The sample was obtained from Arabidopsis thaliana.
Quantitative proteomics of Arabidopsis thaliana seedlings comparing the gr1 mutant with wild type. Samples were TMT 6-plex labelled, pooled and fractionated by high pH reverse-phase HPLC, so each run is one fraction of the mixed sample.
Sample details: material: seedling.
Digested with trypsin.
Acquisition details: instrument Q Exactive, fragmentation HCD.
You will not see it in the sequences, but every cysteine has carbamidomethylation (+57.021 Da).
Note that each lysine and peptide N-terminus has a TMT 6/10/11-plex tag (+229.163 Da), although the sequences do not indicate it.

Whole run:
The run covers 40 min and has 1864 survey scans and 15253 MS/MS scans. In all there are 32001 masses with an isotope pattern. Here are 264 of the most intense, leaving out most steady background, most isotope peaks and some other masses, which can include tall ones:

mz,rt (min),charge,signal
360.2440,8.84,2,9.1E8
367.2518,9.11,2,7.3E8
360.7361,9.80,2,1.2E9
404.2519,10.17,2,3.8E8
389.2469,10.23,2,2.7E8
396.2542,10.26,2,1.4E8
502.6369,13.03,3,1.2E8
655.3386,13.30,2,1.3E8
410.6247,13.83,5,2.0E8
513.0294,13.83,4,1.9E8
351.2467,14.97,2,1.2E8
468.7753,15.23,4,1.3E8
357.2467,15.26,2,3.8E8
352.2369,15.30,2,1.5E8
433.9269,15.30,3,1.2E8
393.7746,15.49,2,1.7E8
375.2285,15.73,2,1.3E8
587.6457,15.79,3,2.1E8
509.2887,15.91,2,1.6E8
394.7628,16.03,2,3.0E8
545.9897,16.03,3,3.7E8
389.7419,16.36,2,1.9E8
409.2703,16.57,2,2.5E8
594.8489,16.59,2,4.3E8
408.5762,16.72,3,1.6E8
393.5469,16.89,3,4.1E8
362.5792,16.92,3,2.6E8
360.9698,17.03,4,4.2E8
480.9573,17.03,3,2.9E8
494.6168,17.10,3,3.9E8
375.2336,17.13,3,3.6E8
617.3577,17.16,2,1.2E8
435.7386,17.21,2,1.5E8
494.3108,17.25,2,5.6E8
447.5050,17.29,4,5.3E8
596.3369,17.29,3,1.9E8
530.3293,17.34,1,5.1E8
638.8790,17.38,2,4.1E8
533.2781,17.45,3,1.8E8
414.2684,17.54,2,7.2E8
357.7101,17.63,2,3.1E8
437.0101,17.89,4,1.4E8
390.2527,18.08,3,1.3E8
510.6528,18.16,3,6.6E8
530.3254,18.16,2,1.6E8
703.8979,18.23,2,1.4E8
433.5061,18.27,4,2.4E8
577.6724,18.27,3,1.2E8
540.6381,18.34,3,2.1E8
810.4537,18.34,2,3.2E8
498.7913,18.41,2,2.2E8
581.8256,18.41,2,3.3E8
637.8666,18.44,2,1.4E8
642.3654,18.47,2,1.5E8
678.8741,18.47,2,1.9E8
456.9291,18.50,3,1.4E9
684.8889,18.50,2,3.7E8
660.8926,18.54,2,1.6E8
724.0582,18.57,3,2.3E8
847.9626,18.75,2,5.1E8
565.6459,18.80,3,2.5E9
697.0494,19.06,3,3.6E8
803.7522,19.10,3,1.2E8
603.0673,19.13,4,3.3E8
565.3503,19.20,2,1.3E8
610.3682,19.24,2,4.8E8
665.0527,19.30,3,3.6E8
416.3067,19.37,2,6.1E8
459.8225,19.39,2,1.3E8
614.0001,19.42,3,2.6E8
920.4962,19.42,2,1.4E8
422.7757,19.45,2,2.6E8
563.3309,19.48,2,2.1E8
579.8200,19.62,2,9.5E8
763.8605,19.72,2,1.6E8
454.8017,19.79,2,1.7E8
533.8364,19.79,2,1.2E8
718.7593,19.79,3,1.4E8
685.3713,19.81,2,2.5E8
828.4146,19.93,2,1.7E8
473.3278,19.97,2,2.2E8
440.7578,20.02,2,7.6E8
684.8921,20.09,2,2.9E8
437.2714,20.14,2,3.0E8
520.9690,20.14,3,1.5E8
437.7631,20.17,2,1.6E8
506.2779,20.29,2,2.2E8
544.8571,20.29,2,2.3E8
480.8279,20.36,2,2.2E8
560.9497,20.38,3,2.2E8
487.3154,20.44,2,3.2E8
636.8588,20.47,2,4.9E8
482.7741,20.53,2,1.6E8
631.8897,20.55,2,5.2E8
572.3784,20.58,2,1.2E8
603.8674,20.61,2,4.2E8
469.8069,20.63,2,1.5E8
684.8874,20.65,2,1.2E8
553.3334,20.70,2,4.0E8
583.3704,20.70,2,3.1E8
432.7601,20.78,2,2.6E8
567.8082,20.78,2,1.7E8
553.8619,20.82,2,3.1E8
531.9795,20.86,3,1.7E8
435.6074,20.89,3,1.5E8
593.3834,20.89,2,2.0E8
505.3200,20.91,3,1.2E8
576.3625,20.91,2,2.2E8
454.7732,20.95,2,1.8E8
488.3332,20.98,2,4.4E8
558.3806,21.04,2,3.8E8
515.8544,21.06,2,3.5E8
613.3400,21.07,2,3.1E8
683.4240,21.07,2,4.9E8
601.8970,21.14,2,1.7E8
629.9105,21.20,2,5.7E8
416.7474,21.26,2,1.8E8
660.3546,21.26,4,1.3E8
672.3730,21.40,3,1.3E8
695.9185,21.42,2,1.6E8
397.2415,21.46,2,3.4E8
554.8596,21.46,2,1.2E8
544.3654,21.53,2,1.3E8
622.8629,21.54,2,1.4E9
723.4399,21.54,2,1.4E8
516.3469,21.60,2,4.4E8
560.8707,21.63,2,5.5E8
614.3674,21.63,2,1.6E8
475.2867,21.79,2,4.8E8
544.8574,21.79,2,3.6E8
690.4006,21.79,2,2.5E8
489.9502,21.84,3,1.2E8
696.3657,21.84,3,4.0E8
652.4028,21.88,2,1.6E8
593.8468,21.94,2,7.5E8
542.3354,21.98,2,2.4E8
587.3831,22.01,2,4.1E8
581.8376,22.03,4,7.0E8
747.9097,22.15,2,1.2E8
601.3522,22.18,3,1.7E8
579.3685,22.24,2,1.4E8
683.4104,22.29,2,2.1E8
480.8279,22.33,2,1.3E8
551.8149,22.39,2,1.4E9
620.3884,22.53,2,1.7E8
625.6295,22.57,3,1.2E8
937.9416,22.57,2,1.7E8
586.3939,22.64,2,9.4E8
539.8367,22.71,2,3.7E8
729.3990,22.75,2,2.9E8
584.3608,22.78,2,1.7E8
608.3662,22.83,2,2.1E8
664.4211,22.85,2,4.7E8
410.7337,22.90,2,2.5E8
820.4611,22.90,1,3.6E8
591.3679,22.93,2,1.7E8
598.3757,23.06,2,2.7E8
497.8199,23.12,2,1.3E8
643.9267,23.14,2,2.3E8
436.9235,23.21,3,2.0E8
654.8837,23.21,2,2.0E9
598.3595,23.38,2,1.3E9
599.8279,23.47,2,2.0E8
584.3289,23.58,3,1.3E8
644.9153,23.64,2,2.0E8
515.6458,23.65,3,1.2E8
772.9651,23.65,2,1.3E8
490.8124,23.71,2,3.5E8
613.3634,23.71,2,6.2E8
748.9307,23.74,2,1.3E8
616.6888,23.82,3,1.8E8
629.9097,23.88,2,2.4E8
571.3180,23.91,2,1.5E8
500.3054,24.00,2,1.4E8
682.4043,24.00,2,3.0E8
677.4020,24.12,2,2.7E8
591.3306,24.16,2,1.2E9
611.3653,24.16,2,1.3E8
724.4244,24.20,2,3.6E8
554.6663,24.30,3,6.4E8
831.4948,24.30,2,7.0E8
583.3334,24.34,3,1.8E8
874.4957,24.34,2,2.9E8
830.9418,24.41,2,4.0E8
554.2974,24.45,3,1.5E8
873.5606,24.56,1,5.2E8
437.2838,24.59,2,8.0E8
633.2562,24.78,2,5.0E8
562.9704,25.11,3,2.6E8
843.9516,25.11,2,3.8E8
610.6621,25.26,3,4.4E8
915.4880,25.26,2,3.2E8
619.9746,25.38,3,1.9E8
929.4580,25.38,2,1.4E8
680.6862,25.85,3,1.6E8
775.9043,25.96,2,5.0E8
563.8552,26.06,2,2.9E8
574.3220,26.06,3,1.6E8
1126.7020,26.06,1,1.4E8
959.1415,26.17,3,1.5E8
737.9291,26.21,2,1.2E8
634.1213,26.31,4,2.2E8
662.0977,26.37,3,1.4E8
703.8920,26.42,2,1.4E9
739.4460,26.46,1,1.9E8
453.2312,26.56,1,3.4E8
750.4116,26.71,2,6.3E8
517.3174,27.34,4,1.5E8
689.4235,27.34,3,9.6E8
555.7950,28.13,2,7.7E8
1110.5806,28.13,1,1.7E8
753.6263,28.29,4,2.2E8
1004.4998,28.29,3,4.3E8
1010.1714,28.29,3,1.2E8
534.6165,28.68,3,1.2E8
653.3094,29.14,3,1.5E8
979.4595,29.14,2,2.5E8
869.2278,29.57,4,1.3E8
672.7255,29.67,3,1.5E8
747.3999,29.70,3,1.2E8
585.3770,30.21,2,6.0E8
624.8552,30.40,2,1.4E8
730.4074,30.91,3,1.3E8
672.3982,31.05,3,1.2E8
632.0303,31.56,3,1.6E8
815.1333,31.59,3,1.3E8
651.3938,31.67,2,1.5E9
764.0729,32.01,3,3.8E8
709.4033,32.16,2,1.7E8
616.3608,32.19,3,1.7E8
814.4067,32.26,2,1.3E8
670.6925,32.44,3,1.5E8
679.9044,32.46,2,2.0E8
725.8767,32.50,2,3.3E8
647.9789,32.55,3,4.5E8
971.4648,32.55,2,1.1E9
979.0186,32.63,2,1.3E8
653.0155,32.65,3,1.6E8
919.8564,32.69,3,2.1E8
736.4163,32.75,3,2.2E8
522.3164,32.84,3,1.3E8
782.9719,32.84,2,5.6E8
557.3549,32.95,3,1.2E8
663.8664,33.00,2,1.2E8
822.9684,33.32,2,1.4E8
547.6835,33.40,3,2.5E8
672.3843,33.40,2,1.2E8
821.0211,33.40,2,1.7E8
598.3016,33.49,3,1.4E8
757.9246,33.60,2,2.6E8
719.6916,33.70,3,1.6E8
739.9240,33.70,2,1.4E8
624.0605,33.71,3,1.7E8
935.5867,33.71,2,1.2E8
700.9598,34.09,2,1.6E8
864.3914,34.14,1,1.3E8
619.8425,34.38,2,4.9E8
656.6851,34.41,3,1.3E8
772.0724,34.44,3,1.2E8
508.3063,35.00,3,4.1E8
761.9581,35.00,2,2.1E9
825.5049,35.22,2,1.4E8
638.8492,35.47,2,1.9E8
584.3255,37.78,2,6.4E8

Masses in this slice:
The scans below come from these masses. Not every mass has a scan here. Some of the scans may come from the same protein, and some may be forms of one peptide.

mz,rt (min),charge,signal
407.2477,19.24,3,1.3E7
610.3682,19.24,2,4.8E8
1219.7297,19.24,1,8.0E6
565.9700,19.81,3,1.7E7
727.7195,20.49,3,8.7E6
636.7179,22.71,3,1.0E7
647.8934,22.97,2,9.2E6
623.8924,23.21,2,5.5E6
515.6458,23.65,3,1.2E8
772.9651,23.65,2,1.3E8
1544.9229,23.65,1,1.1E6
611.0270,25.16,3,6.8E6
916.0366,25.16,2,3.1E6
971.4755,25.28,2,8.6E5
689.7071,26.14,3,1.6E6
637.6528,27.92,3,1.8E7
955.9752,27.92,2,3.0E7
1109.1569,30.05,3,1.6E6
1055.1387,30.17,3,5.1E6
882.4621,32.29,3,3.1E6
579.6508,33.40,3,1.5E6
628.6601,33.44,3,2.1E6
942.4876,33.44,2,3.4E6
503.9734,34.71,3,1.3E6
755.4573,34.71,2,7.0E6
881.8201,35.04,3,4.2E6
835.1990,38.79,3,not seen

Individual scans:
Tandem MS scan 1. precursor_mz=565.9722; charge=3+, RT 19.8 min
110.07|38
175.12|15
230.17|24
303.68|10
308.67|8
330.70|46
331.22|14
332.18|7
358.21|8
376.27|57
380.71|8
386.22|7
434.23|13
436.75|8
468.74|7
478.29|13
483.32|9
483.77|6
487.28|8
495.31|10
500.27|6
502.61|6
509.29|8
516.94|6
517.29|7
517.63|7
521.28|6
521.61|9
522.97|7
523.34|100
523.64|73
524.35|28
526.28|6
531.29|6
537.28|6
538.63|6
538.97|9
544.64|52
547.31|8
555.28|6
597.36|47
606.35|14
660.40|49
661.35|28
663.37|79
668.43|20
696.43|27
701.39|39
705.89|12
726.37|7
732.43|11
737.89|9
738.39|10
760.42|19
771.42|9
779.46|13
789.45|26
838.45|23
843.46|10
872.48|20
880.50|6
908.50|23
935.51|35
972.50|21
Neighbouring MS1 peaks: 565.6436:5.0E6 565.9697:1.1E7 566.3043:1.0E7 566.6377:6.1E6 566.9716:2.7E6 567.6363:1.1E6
Proposed sequence: GM[Oxidation]LNVM[Oxidation]EHFK
Chance of being right: 0.99
Source protein: Myrosinase 2 (TGG2, Q9C5C2)
Identified fragments:
- 376.27: y1
- 523.34: y2
- 660.40: y3
- 330.70: y3++
- 789.45: y4
- 468.74: y5++
- 434.23: b2
- 547.31: b3
- 661.35: b4
- 760.42: b5
- 386.22: y4-H2O++
- 872.48: y5-CH4SO
- 436.75: y5-CH4SO++
- 597.36: b4-CH4SO
- 696.43: b5-CH4SO
- 843.46: b6-CH4SO
- 972.50: b7-CH4SO
- 732.43: a5
- 544.64: precursor-CH4SO+++
- 110.07: imm. H
- 230.17: tag ion
Apparently also in the isolation window: TFQGPPHGIQVER, 3+, precursor 565.65. Ions: y1 175.12, b2 478.29, y4 531.29, b3 606.35, b4 663.37, y6 701.39, y7 838.45, y8 935.51

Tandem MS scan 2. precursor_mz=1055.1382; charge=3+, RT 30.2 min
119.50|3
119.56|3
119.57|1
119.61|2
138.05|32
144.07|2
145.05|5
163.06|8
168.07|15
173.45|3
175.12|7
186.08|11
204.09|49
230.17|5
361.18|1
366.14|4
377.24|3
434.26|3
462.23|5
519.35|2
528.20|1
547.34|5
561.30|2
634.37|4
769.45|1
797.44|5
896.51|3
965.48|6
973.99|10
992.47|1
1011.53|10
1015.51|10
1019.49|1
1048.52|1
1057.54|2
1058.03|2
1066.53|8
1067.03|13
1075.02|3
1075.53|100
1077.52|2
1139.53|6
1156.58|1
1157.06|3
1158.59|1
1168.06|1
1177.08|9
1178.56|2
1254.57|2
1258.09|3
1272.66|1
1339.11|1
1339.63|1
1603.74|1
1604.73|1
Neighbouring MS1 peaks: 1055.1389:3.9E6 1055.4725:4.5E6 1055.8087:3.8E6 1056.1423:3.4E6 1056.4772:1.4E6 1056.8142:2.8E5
Proposed sequence: FGLSYVDFNN[Glycan:HexNAc2Hex5]VTADR
Chance of being right: 0.90
Source protein: Myrosinase 2 (TGG2, Q9C5C2)
Identified fragments:
- 175.12: y1
- 361.18: y3
- 462.23: y4
- 561.30: y5
- 377.24: b1
- 434.26: b2
- 547.34: b3
- 634.37: b4
- 797.44: b5
- 896.51: b6
- 1011.53: b7
- 1158.59: b8
- 1272.66: b9
- 519.35: a3
- 138.05: oxonium HexNAc fragment
- 144.07: oxonium HexNAc fragment
- 168.07: oxonium HexNAc-2H2O
- 186.08: oxonium HexNAc-H2O
- 204.09: oxonium HexNAc
- 366.14: oxonium HexHexNAc
- 528.20: oxonium Hex2HexNAc
- 973.99: Y0++
- 1075.53: Y1++
- 1177.08: Y2++
- 1258.09: Y3++
- 1339.11: Y4++
- 230.17: tag ion

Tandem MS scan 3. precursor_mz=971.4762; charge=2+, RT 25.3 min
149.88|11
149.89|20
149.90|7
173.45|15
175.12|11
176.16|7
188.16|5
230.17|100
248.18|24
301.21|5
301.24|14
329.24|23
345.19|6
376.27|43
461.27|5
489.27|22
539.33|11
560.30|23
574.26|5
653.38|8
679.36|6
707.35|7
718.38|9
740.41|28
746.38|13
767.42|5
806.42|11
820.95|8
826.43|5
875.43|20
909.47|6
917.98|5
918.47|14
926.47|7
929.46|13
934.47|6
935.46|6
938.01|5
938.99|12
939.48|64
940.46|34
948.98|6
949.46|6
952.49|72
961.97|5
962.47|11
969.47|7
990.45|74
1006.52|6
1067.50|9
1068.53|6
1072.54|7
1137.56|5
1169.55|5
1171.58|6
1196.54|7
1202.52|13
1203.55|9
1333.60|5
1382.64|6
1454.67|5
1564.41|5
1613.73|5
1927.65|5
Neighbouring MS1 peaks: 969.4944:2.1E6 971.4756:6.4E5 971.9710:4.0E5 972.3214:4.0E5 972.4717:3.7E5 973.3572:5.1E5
Proposed sequence: VCAWEDPDSNYK
Chance of being right: 0.99
Source protein: Probable 6-phosphogluconolactonase 5 (PGL5, Q8LEV7)
Identified fragments:
- 376.27: y1
- 539.33: y2
- 653.38: y3
- 740.41: y4
- 952.49: y6
- 1067.50: y7
- 1196.54: y8
- 1382.64: y9
- 1613.73: y11
- 329.24: b1
- 489.27: b2
- 560.30: b3
- 746.38: b4
- 875.43: b5
- 990.45: b6
- 1202.52: b8
- 934.47: y6-H2O
- 935.46: y6-NH3
- 301.24: a1
- 461.27: a2
- 962.47: precursor-H2O++
- 230.17: tag ion

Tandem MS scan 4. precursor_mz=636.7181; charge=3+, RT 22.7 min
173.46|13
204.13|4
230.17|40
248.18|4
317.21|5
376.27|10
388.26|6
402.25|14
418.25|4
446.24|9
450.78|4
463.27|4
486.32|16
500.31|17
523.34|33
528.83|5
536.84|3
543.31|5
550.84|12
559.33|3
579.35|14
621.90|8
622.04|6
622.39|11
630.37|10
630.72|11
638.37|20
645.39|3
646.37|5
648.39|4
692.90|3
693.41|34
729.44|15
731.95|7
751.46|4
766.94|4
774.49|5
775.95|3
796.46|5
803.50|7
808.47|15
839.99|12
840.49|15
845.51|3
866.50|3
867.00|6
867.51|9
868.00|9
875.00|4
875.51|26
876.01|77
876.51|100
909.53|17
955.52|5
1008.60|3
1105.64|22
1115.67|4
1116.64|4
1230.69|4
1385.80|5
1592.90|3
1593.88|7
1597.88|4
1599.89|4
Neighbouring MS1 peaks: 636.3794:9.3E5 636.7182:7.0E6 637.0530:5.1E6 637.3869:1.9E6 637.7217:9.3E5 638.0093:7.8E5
Proposed sequence: SEKPVTGIDFK
Chance of being right: 0.99
Source protein: Villin-3 (VLN3, O81645)
Identified fragments:
- 376.27: y1
- 523.34: y2
- 638.37: y3
- 751.46: y4
- 808.47: y5
- 909.53: y6
- 1008.60: y7
- 1105.64: y8
- 731.95: y9++
- 796.46: y10++
- 317.21: b1
- 446.24: b2
- 803.50: b3
- 402.25: b3++
- 450.78: b4++
- 500.31: b5++
- 550.84: b6++
- 579.35: b7++
- 1385.80: b9
- 693.41: b9++
- 766.94: b10++
- 418.25: a2
- 630.72: precursor-H2O+++
- 230.17: tag ion

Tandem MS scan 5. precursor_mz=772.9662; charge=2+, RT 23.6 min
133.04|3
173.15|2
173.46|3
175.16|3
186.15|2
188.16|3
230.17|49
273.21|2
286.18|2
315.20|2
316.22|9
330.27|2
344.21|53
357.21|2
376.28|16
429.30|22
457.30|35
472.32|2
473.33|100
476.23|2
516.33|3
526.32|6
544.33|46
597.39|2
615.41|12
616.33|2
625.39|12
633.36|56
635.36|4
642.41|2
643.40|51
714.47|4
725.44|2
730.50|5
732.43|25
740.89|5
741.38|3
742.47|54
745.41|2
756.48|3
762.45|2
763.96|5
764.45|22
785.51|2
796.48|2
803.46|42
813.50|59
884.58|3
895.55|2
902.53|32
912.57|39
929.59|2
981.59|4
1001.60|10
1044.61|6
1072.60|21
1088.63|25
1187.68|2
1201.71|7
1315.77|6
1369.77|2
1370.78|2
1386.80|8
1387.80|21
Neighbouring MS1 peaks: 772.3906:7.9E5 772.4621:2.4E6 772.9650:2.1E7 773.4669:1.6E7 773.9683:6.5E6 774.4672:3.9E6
Proposed sequence: NISVVAVCPK
Chance of being right: 0.99
Source protein: Ketol-acid reductoisomerase, chloroplastic (At3g58610, Q05758)
Identified fragments:
- 376.28: y1
- 473.33: y2
- 633.36: y3
- 732.43: y4
- 803.46: y5
- 902.53: y6
- 1001.60: y7
- 1088.63: y8
- 1201.71: y9
- 344.21: b1
- 457.30: b2
- 544.33: b3
- 643.40: b4
- 742.47: b5
- 813.50: b6
- 912.57: b7
- 1072.60: b8
- 616.33: y3-NH3
- 526.32: b3-H2O
- 625.39: b4-H2O
- 725.44: b5-NH3
- 796.48: b6-NH3
- 316.22: a1
- 429.30: a2
- 516.33: a3
- 714.47: a5
- 785.51: a6
- 884.58: a7
- 1044.61: a8
- 763.96: precursor-H2O++
- 764.45: precursor-NH3++
- 286.18: SVV internal
- 357.21: SVVA internal
- 133.04: imm. C(cam)
- 230.17: tag ion

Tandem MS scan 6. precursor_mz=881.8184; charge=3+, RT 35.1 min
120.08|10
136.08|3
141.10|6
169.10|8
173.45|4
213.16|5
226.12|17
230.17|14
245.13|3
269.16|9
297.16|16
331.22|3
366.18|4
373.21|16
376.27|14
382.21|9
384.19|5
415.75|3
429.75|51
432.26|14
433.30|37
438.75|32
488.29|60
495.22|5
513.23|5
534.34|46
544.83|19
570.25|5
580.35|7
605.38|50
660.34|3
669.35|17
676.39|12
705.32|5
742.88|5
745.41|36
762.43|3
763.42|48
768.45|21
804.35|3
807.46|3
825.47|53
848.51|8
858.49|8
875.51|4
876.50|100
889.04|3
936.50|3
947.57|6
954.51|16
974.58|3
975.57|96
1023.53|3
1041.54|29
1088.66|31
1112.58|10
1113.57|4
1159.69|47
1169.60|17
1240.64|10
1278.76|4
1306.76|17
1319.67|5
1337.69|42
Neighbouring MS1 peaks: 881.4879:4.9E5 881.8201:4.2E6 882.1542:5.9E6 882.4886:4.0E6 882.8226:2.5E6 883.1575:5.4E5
Proposed sequence: TTPFSLVIAFPAGASEGYATGK
Chance of being right: 0.99
Source protein: Alpha-xylosidase 1 (XYL1, Q9S7Y7)
Identified fragments:
- 376.27: y1
- 433.30: y2
- 534.34: y3
- 605.38: y4
- 768.45: y5
- 825.47: y6
- 954.51: y7
- 1041.54: y8
- 1112.58: y9
- 1169.60: y10
- 1240.64: y11
- 1337.69: y12
- 669.35: y12++
- 742.88: y13++
- 331.22: b1
- 432.26: b2
- 676.39: b4
- 763.42: b5
- 876.50: b6
- 975.57: b7
- 1088.66: b8
- 1159.69: b9
- 1306.76: b10
- 807.46: y6-H2O
- 936.50: y7-H2O
- 1023.53: y8-H2O
- 1319.67: y12-H2O
- 660.34: y12-H2O++
- 745.41: b5-H2O
- 858.49: b6-H2O
- 848.51: a6
- 947.57: a7
- 1278.76: a10
- 141.10: PA-CO internal
- 169.10: PA internal
- 213.16: LV internal
- 226.12: PAG internal
- 245.13: PF internal
- 297.16: PAGA internal
- 384.19: PAGAS internal
- 513.23: PAGASE internal
- 120.08: imm. F
- 136.08: imm. Y
- 230.17: tag ion

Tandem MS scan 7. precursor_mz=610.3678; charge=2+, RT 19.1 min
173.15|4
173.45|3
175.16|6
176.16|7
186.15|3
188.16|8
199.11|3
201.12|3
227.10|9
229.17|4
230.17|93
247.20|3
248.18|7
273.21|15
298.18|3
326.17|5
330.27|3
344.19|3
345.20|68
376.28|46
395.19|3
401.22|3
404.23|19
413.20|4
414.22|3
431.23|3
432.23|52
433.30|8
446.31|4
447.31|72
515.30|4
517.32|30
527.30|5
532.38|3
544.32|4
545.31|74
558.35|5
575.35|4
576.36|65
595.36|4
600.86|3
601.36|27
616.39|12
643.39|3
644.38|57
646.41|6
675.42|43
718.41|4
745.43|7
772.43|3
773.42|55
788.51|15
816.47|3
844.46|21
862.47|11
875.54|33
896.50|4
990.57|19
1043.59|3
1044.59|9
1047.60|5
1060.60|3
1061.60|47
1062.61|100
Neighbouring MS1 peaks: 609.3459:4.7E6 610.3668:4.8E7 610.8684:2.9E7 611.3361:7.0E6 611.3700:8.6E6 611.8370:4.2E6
Proposed sequence: DSLVEAK
Chance of being right: 0.95
Source protein: Ketol-acid reductoisomerase, chloroplastic (At3g58610, Q05758) (or a close relative)
Identified fragments:
- 376.28: y1
- 447.31: y2
- 576.36: y3
- 675.42: y4
- 788.51: y5
- 875.54: y6
- 345.20: b1
- 432.23: b2
- 545.31: b3
- 644.38: b4
- 773.42: b5
- 844.46: b6
- 558.35: y3-H2O
- 414.22: b2-H2O
- 527.30: b3-H2O
- 404.23: a2
- 517.32: a3
- 616.39: a4
- 745.43: a5
- 816.47: a6
- 601.36: precursor-H2O++
- 201.12: SL internal
- 230.17: tag ion

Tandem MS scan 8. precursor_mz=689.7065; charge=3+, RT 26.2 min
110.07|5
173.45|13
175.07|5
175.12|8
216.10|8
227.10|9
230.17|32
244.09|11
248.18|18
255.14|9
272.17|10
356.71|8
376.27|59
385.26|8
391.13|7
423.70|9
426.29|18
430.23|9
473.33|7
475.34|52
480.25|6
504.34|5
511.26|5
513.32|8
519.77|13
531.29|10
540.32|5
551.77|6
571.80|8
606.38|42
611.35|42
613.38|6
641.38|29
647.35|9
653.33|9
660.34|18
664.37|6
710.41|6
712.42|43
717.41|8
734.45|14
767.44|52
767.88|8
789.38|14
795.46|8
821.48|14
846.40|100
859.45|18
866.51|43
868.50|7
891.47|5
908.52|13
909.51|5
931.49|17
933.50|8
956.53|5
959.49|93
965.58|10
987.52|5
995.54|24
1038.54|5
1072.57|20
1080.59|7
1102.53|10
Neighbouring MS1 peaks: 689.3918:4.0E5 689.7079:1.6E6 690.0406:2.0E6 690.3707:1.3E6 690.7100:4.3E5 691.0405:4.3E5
Proposed sequence: ETAEEGLISSSQMVK
Chance of being right: 0.99
Source protein: MA3 DOMAIN-CONTAINING TRANSLATION REGULATORY FACTOR 1 (MRF1, Q94BR1)
Identified fragments:
- 376.27: y1
- 475.34: y2
- 606.38: y3
- 734.45: y4
- 821.48: y5
- 995.54: y7
- 611.35: y9++
- 531.29: b3
- 660.34: b4
- 789.38: b5
- 846.40: b6
- 959.49: b7
- 1072.57: b8
- 717.41: y4-NH3
- 931.49: a7
- 175.07: SS internal
- 216.10: SQ internal
- 230.17: tag ion

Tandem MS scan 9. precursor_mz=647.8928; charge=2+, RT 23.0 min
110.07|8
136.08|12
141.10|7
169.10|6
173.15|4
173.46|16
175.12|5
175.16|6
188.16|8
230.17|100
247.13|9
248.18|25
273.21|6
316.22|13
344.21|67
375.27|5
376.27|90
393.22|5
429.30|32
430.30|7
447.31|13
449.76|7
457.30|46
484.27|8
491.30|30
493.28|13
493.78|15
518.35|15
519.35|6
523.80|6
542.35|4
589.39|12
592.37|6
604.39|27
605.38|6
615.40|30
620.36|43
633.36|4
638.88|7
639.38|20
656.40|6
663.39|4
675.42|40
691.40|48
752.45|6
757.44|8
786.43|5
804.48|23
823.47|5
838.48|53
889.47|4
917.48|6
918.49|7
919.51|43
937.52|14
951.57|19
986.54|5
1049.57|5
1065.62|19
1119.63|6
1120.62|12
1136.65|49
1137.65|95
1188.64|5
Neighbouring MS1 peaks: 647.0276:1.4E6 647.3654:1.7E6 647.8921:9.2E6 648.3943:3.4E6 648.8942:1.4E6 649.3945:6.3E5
Proposed sequence: NIYAIDK
Chance of being right: 0.99
Source protein: Probable 6-phosphogluconolactonase 5 (PGL5, Q8LEV7)
Identified fragments:
- 376.27: y1
- 491.30: y2
- 604.39: y3
- 675.42: y4
- 838.48: y5
- 951.57: y6
- 344.21: b1
- 457.30: b2
- 620.36: b3
- 691.40: b4
- 804.48: b5
- 919.51: b6
- 316.22: a1
- 429.30: a2
- 592.37: a3
- 638.88: precursor-H2O++
- 639.38: precursor-NH3++
- 136.08: imm. Y
- 230.17: tag ion

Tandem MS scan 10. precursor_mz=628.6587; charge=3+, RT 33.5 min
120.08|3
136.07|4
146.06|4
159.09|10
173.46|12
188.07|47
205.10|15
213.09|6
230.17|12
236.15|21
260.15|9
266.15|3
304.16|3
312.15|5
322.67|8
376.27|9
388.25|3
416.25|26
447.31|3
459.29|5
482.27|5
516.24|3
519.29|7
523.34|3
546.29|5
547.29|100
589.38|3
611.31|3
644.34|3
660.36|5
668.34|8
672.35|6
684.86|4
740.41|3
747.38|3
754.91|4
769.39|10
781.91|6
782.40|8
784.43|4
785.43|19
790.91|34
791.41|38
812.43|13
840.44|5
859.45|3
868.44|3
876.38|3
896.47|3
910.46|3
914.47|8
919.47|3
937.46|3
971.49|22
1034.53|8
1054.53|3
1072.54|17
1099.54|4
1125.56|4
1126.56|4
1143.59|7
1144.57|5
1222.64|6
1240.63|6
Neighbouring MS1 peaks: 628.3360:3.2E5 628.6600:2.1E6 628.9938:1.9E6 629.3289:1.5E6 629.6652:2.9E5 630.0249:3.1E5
Proposed sequence: WMPPATGELRPDVW
Chance of being right: 0.99
Source protein: NADH dehydrogenase [ubiquinone] 1 alpha subcomplex subunit 13-A (MEE4, Q8RWA7) (or a close relative)
Identified fragments:
- 205.10: y1
- 304.16: y2
- 516.24: y4
- 672.35: y5
- 785.43: y6
- 914.47: y7
- 971.49: y8
- 1072.54: y9
- 1143.59: y10
- 1240.63: y11
- 416.25: b1
- 547.29: b2
- 644.34: b3
- 812.43: b5
- 1099.54: b8
- 684.86: b10++
- 790.91: b12++
- 840.44: b13++
- 1054.53: y9-H2O
- 1125.56: y10-H2O
- 1126.56: y10-NH3
- 388.25: a1
- 519.29: a2
- 213.09: PD internal
- 266.15: PPA internal
- 312.15: PDV internal
- 482.27: LRPD internal
- 159.09: imm. W
- 230.17: tag ion
- 791.41: b12++ isotope

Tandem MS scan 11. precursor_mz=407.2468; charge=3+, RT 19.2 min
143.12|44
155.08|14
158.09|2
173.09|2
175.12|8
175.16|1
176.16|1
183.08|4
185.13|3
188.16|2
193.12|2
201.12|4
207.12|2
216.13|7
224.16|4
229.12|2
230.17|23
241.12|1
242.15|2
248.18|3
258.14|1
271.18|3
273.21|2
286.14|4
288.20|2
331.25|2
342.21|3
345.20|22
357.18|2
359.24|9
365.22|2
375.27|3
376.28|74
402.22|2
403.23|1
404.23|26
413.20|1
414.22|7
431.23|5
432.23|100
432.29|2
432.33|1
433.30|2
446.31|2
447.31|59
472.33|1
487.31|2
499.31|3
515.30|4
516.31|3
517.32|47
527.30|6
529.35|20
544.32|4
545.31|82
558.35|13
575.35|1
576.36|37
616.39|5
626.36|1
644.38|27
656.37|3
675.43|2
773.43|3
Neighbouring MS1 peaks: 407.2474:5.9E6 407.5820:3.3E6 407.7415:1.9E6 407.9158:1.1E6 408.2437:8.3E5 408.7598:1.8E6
Same neutral mass as scan 7, in a different charge state and at about the same time. Recurring here: scan 7's b2, b3, b4, b5, y1, y2, y3 and y4.
Proposed sequence: DSLVEAK
Chance of being right: 0.95
Source protein: Ketol-acid reductoisomerase, chloroplastic (At3g58610, Q05758) (or a close relative)
Identified fragments:
- 376.28: y1
- 447.31: y2
- 224.16: y2++
- 576.36: y3
- 675.43: y4
- 345.20: b1
- 432.23: b2
- 545.31: b3
- 644.38: b4
- 773.43: b5
- 558.35: y3-H2O
- 414.22: b2-H2O
- 527.30: b3-H2O
- 404.23: a2
- 517.32: a3
- 616.39: a4
- 201.12: SL internal
- 229.12: VE internal
- 230.17: tag ion

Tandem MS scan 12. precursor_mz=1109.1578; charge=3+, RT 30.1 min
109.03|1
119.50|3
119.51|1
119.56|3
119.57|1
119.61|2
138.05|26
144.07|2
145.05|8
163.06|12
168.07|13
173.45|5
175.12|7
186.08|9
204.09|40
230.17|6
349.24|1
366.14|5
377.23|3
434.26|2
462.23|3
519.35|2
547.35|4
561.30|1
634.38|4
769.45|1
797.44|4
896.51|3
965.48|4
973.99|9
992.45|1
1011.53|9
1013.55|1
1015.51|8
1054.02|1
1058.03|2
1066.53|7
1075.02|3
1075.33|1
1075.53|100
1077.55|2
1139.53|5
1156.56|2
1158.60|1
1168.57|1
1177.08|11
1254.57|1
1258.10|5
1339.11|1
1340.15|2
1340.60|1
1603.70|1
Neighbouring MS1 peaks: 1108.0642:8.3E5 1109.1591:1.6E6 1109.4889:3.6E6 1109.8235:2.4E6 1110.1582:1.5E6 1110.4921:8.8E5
Proposed sequence: FGLSYVDFNN[Glycan:HexNAc2Hex6]VTADR
Chance of being right: 0.90
Source protein: Myrosinase 2 (TGG2, Q9C5C2)
Identified fragments:
- 175.12: y1
- 462.23: y4
- 561.30: y5
- 377.23: b1
- 434.26: b2
- 547.35: b3
- 634.38: b4
- 797.44: b5
- 896.51: b6
- 1011.53: b7
- 1158.60: b8
- 349.24: a1
- 519.35: a3
- 769.45: a5
- 138.05: oxonium HexNAc fragment
- 144.07: oxonium HexNAc fragment
- 168.07: oxonium HexNAc-2H2O
- 186.08: oxonium HexNAc-H2O
- 204.09: oxonium HexNAc
- 366.14: oxonium HexHexNAc
- 973.99: Y0++
- 1075.53: Y1++
- 1177.08: Y2++
- 1258.10: Y3++
- 1339.11: Y4++
- 230.17: tag ion

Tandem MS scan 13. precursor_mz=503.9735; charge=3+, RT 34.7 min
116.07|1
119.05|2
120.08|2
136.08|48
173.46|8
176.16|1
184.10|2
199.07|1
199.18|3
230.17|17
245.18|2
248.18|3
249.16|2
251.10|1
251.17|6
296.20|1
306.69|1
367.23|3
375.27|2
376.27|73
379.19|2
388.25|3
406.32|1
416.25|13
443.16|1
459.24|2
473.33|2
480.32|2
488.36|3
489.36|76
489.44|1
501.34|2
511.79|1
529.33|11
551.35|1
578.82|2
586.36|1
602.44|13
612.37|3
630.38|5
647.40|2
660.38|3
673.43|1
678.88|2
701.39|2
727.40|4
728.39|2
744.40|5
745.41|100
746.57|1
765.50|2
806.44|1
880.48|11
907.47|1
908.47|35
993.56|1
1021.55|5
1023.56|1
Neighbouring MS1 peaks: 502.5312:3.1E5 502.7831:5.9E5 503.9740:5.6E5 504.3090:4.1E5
Proposed sequence: WITDYLIK
Chance of being right: 0.99
Source protein: Endoglucanase 10 (At1g75680, Q8LCP6)
Identified fragments:
- 376.27: y1
- 489.36: y2
- 245.18: y2++
- 602.44: y3
- 765.50: y4
- 416.25: b1
- 529.33: b2
- 630.38: b3
- 745.41: b4
- 908.47: b5
- 1021.55: b6
- 612.37: b3-H2O
- 727.40: b4-H2O
- 388.25: a1
- 501.34: a2
- 880.48: a5
- 993.56: a6
- 136.08: imm. Y
- 230.17: tag ion

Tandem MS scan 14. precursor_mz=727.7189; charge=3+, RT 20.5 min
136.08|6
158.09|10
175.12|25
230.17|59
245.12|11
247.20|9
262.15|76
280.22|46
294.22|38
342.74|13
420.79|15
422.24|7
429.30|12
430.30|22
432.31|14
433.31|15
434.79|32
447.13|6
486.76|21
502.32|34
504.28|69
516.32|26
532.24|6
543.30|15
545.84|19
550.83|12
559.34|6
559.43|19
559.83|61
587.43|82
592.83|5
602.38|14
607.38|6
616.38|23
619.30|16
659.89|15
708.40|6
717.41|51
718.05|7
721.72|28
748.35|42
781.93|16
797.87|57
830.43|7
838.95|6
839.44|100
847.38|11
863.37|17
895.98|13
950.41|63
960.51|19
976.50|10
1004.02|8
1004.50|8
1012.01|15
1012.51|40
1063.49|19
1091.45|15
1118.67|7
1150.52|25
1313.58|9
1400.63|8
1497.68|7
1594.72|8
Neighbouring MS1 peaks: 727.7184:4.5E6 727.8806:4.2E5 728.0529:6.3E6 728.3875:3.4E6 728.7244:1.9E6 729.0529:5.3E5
Proposed sequence: KPPSYSISDEDLESR
Chance of being right: 0.99
Source protein: GCN5-related N-acetyltransferase 1, chloroplastic (SNAT2, Q9C666)
Identified fragments:
- 175.12: y1
- 262.15: y2
- 504.28: y4
- 619.30: y5
- 748.35: y6
- 863.37: y7
- 950.41: y8
- 1063.49: y9
- 1150.52: y10
- 1313.58: y11
- 1594.72: y14
- 797.87: y14++
- 587.43: b1
- 294.22: b1++
- 342.74: b2++
- 434.79: b4++
- 516.32: b5++
- 559.83: b6++
- 616.38: b7++
- 659.89: b8++
- 717.41: b9++
- 781.93: b10++
- 839.44: b11++
- 895.98: b12++
- 960.51: b13++
- 1004.02: b14++
- 158.09: y1-NH3
- 245.12: y2-NH3
- 550.83: b6-H2O++
- 607.38: b7-H2O++
- 708.40: b9-H2O++
- 830.43: b11-H2O++
- 559.43: a1
- 721.72: precursor-H2O+++
- 447.13: SDED internal
- 136.08: imm. Y
- 230.17: tag ion

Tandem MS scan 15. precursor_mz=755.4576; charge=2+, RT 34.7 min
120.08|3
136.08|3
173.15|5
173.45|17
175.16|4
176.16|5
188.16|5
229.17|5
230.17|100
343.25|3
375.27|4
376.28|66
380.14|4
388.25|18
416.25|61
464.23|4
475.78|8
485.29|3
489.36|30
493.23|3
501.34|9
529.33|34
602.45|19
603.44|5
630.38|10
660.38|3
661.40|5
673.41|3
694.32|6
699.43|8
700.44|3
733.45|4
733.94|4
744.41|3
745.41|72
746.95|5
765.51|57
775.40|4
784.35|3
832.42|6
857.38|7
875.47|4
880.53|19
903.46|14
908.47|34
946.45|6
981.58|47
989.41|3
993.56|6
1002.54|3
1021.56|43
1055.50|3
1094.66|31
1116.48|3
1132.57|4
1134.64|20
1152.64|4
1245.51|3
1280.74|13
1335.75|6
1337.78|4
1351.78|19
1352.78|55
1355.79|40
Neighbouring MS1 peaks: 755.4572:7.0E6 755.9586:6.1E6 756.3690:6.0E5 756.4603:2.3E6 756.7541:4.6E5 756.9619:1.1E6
Same neutral mass as scan 13, at another charge and at about the same time. Recurring here: scan 13's b3, b4, b5, b6, y1, y2, y3 and y4.
Proposed sequence: WITDYLIK
Chance of being right: 0.99
Source protein: Endoglucanase 10 (At1g75680, Q8LCP6)
Identified fragments:
- 376.28: y1
- 489.36: y2
- 602.45: y3
- 765.51: y4
- 880.53: y5
- 981.58: y6
- 1094.66: y7
- 416.25: b1
- 529.33: b2
- 630.38: b3
- 745.41: b4
- 908.47: b5
- 1021.56: b6
- 1134.64: b7
- 388.25: a1
- 501.34: a2
- 993.56: a6
- 380.14: TDY internal
- 493.23: ITDY internal
- 136.08: imm. Y
- 230.17: tag ion

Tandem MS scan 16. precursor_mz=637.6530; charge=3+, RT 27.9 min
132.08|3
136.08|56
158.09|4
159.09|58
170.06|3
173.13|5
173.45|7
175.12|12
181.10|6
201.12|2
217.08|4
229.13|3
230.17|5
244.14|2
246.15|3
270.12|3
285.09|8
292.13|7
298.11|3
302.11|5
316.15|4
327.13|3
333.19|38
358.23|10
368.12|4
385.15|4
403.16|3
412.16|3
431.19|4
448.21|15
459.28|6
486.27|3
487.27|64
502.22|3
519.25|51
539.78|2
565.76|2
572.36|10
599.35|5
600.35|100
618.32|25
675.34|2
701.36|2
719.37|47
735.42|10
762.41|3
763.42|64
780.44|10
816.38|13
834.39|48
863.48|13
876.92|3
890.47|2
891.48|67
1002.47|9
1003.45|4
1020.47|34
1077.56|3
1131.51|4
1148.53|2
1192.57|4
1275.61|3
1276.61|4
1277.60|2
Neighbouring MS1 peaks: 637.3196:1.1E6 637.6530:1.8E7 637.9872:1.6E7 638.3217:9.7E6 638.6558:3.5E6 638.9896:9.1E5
Proposed sequence: QELYQWDTVADSAR
Chance of being right: 0.99
Source protein: Alpha-xylosidase 1 (XYL1, Q9S7Y7)
Identified fragments:
- 175.12: y1
- 246.15: y2
- 333.19: y3
- 448.21: y4
- 519.25: y5
- 618.32: y6
- 719.37: y7
- 834.39: y8
- 1020.47: y9
- 1148.53: y10
- 358.23: b1
- 487.27: b2
- 600.35: b3
- 763.42: b4
- 891.48: b5
- 1077.56: b6
- 158.09: y1-NH3
- 229.13: y2-NH3
- 431.19: y4-NH3
- 502.22: y5-NH3
- 701.36: y7-H2O
- 816.38: y8-H2O
- 1002.47: y9-H2O
- 1003.45: y9-NH3
- 1131.51: y10-NH3
- 565.76: y10-H2O++
- 1275.61: b8-H2O
- 1276.61: b8-NH3
- 459.28: a2
- 572.36: a3
- 735.42: a4
- 863.48: a5
- 173.13: TV-CO internal
- 201.12: TV internal
- 217.08: DT internal
- 292.13: YQ internal
- 302.11: WD internal
- 385.15: WDT-H2O internal
- 403.16: WDT internal
- 136.08: imm. Y
- 159.09: imm. W
- 230.17: tag ion

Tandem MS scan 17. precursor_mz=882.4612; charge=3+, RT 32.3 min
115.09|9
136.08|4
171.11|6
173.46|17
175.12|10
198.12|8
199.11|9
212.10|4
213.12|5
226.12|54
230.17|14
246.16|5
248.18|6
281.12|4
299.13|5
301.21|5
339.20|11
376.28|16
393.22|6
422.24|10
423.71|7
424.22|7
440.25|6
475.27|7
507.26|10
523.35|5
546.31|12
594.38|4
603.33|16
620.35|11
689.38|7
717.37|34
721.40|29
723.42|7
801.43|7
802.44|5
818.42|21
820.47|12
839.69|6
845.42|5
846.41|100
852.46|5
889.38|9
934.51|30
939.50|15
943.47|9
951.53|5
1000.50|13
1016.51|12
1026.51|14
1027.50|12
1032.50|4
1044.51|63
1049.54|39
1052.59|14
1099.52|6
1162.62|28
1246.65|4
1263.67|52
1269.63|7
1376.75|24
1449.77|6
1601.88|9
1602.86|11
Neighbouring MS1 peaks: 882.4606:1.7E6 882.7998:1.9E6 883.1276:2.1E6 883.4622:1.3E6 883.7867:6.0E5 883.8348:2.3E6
Proposed sequence: ASSAGNEPTPQITLDNVTLNFAR
Chance of being right: 0.99
Source protein: Prokaryotic-type class I peptide chain release factors domain-containing protein (AXX17_At1g56150, A0A178W3I9)
Identified fragments:
- 175.12: y1
- 246.16: y2
- 393.22: y3
- 507.26: y4
- 620.35: y5
- 721.40: y6
- 820.47: y7
- 934.51: y8
- 1049.54: y9
- 1162.62: y10
- 1263.67: y11
- 1376.75: y12
- 801.43: y14++
- 301.21: b1
- 475.27: b3
- 546.31: b4
- 603.33: b5
- 717.37: b6
- 846.41: b7
- 943.47: b8
- 1044.51: b9
- 1269.63: b11
- 1032.50: y9-NH3
- 1246.65: y11-NH3
- 1026.51: b9-H2O
- 1027.50: b9-NH3
- 689.38: a6
- 818.42: a7
- 1016.51: a9
- 171.11: PT-CO internal
- 198.12: PQ-CO internal
- 199.11: PT internal
- 226.12: PQ internal
- 339.20: PQI internal
- 424.22: PTPQ internal
- 440.25: TPQI internal
- 230.17: tag ion

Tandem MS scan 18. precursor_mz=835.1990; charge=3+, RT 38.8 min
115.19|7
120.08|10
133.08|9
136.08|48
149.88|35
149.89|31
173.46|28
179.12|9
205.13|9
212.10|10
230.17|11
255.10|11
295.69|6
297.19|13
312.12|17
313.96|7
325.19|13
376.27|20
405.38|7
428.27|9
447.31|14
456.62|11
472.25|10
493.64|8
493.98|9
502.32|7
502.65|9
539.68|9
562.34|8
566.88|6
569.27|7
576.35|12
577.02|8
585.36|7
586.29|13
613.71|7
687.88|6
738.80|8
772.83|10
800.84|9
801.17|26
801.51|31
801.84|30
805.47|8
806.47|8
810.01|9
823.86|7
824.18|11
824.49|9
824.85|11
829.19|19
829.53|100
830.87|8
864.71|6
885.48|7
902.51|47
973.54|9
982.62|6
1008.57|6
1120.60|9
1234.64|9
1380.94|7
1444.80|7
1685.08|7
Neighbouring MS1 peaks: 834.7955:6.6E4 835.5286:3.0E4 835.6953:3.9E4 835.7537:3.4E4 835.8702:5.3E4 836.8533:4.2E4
Proposed sequence: not identified

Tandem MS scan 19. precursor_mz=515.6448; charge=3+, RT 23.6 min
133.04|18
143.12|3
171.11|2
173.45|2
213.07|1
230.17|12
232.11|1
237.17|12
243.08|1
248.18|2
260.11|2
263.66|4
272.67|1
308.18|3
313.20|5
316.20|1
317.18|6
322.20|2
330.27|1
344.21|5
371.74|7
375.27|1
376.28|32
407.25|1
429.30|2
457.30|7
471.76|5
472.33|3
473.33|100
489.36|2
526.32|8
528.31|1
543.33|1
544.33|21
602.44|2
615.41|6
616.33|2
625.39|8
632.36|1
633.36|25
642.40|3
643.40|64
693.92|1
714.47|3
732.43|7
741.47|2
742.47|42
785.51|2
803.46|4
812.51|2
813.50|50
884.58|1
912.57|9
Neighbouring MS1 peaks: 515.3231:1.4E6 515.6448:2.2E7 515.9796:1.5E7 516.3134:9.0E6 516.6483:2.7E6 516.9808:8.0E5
The same neutral mass as scan 5, in a different charge state and at about the same time. Shared peaks include scan 5's b5, b6, b7, y1, y2, y3, y4 and y5.
Proposed sequence: NISVVAVCPK
Chance of being right: 0.99
Source protein: Ketol-acid reductoisomerase, chloroplastic (At3g58610, Q05758)
Identified fragments:
- 376.28: y1
- 473.33: y2
- 237.17: y2++
- 633.36: y3
- 317.18: y3++
- 732.43: y4
- 803.46: y5
- 344.21: b1
- 457.30: b2
- 544.33: b3
- 643.40: b4
- 742.47: b5
- 813.50: b6
- 912.57: b7
- 616.33: y3-NH3
- 526.32: b3-H2O
- 625.39: b4-H2O
- 429.30: a2
- 714.47: a5
- 785.51: a6
- 884.58: a7
- 143.12: VA-CO internal
- 171.11: VA internal
- 232.11: VC-CO internal
- 260.11: VC internal
- 133.04: imm. C(cam)
- 230.17: tag ion

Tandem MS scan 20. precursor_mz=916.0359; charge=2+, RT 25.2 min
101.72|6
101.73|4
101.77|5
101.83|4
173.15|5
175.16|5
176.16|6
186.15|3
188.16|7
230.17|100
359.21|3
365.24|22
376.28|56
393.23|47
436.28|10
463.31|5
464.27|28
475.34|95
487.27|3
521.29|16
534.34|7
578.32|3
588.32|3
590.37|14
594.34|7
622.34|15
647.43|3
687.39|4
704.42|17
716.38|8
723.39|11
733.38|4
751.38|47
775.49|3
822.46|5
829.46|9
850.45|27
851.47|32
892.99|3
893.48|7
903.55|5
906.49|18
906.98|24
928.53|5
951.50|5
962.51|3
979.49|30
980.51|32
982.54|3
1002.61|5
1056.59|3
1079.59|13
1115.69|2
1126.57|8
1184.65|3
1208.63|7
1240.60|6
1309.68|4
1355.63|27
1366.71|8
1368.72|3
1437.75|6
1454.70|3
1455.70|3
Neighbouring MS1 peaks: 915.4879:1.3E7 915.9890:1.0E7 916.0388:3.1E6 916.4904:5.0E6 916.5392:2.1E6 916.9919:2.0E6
Proposed sequence: EQTQIVQQIASK
Chance of being right: 0.90
Source protein: D-lactate dehydrogenase [cytochrome], mitochondrial (DLD, Q94AX4)
Identified fragments:
- 376.28: y1
- 463.31: y2
- 534.34: y3
- 647.43: y4
- 775.49: y5
- 903.55: y6
- 1002.61: y7
- 1115.69: y8
- 359.21: b1
- 487.27: b2
- 588.32: b3
- 716.38: b4
- 829.46: b5
- 928.53: b6
- 1056.59: b7
- 1184.65: b8
- 230.17: tag ion
Apparently also in the isolation window: YAGTEVEFNDVK, 2+, precursor 915.49. Ions: b2 464.27, y2 475.34, b3 521.29, y3 590.37, b4 622.34, y4 704.42, b5 751.38, b6 850.45, b7 979.49, y7 1079.59, b8 1126.57, y8 1208.63, b9 1240.60, y9 1309.68, b10 1355.63, y10 1366.71, y11 1437.75, b11 1454.70

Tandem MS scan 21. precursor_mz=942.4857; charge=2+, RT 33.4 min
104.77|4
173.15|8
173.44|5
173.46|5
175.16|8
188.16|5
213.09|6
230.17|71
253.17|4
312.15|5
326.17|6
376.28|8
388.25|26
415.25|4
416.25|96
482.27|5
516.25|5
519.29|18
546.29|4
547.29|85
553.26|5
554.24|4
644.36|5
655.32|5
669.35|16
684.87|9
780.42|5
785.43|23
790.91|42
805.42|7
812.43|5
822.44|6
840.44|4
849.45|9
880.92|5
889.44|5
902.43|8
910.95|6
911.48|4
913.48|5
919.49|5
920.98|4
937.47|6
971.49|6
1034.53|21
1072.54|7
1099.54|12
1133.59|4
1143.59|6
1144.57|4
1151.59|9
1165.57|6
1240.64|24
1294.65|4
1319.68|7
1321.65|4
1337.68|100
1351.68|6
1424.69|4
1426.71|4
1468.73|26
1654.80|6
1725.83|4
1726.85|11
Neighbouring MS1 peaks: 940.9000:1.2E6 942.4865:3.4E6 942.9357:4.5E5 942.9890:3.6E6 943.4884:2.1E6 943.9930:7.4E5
Same neutral mass as scan 10, at another charge and at about the same time. The peaks in common include that scan's b12++, b13++, y4, y6, y8, y9, y10 and y11.
Proposed sequence: WMPPATGELRPDVW
Chance of being right: 0.99
Source protein: NADH dehydrogenase [ubiquinone] 1 alpha subcomplex subunit 13-A (MEE4, Q8RWA7) (or a close relative)
Identified fragments:
- 516.25: y4
- 785.43: y6
- 971.49: y8
- 1072.54: y9
- 1143.59: y10
- 1240.64: y11
- 1337.68: y12
- 669.35: y12++
- 1468.73: y13
- 416.25: b1
- 547.29: b2
- 812.43: b5
- 913.48: b6
- 1099.54: b8
- 684.87: b10++
- 790.91: b12++
- 840.44: b13++
- 655.32: y5-NH3
- 1319.68: y12-H2O
- 388.25: a1
- 519.29: a2
- 213.09: PD internal
- 312.15: PDV internal
- 482.27: LRPD internal
- 553.26: PPATGE internal
- 230.17: tag ion

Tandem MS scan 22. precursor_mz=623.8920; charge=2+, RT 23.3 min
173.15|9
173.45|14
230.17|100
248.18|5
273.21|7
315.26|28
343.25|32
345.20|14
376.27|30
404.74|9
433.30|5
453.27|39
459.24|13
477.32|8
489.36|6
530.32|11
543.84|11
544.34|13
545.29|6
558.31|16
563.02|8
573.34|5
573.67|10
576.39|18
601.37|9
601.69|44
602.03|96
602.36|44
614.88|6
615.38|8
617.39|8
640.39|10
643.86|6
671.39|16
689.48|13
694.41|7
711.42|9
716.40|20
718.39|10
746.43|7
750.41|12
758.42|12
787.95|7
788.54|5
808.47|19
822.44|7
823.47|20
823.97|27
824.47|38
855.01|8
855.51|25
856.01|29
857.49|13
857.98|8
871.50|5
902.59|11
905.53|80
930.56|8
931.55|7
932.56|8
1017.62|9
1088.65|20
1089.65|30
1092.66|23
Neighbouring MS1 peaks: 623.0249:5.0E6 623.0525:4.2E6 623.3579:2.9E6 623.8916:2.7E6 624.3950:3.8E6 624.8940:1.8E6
Proposed sequence: DNVISLK
Chance of being right: 0.99
Source protein: D-lactate dehydrogenase [cytochrome], mitochondrial (DLD, Q94AX4)
Identified fragments:
- 376.27: y1
- 489.36: y2
- 576.39: y3
- 689.48: y4
- 788.54: y5
- 902.59: y6
- 345.20: b1
- 459.24: b2
- 558.31: b3
- 671.39: b4
- 758.42: b5
- 871.50: b6
- 530.32: a3
- 614.88: precursor-H2O++
- 615.38: precursor-NH3++
- 230.17: tag ion

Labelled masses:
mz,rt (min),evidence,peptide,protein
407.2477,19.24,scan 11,DSLVEAK,At3g58610 (or a close relative)
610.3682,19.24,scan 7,DSLVEAK,At3g58610 (or a close relative)
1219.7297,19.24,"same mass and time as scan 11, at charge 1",DSLVEAK,At3g58610 (or a close relative)
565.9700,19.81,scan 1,GM[Oxidation]LNVM[Oxidation]EHFK,TGG2
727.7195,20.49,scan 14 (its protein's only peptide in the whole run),KPPSYSISDEDLESR,SNAT2 (rests on one peptide)
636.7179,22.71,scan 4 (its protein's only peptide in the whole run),SEKPVTGIDFK,VLN3 (rests on one peptide)
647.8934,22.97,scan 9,NIYAIDK,PGL5
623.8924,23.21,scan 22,DNVISLK,DLD
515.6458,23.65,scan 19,NISVVAVCPK,At3g58610
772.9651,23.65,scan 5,NISVVAVCPK,At3g58610
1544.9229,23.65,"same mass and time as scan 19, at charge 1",NISVVAVCPK,At3g58610
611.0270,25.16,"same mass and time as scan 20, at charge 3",EQTQIVQQIASK,DLD
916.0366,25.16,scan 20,EQTQIVQQIASK,DLD
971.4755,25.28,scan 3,VCAWEDPDSNYK,PGL5
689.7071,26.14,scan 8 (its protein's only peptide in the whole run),ETAEEGLISSSQMVK,MRF1 (rests on one peptide)
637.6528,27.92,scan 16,QELYQWDTVADSAR,XYL1
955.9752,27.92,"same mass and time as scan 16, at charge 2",QELYQWDTVADSAR,XYL1
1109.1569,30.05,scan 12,FGLSYVDFNN[Glycan:HexNAc2Hex6]VTADR,TGG2
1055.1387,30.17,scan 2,FGLSYVDFNN[Glycan:HexNAc2Hex5]VTADR,TGG2
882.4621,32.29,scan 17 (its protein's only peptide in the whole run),ASSAGNEPTPQITLDNVTLNFAR,Prokaryotic-type class I peptide chain release factors domain-containing protein (A0A178W3I9) (rests on one peptide)
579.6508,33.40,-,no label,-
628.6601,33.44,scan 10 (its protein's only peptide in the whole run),WMPPATGELRPDVW,MEE4 (or a close relative) (rests on one peptide)
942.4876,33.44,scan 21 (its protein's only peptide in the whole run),WMPPATGELRPDVW,MEE4 (or a close relative) (rests on one peptide)
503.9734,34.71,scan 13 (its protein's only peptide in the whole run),WITDYLIK,At1g75680 (rests on one peptide)
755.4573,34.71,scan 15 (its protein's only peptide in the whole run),WITDYLIK,At1g75680 (rests on one peptide)
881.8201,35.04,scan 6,TTPFSLVIAFPAGASEGYATGK,XYL1
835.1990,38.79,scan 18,no label,-

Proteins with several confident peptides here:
- Scans 1, 2 and 12: 2 peptides of Myrosinase 2 (TGG2, Q9C5C2). These scans cover residues 409-418 and 495-509 of its 547 residues.
- Scans 3 and 9: 2 peptides of Probable 6-phosphogluconolactonase 5 (PGL5, Q8LEV7). These scans cover residues 76-87 and 103-109 of its 252 residues.
- Scans 5, 7, 11 and 19: 2 peptides of Ketol-acid reductoisomerase, chloroplastic (At3g58610, Q05758). These scans cover residues 140-146 and 237-246 of its 591 residues. 1 of the peptides could also come from a close relative.
- Scans 6 and 16: 2 peptides of Alpha-xylosidase 1 (XYL1, Q9S7Y7). These scans cover residues 629-642 and 769-790 of its 915 residues.
- Scans 20 and 22: 2 peptides of D-lactate dehydrogenase [cytochrome], mitochondrial (DLD, Q94AX4). These scans cover residues 265-271 and 391-402 of its 567 residues.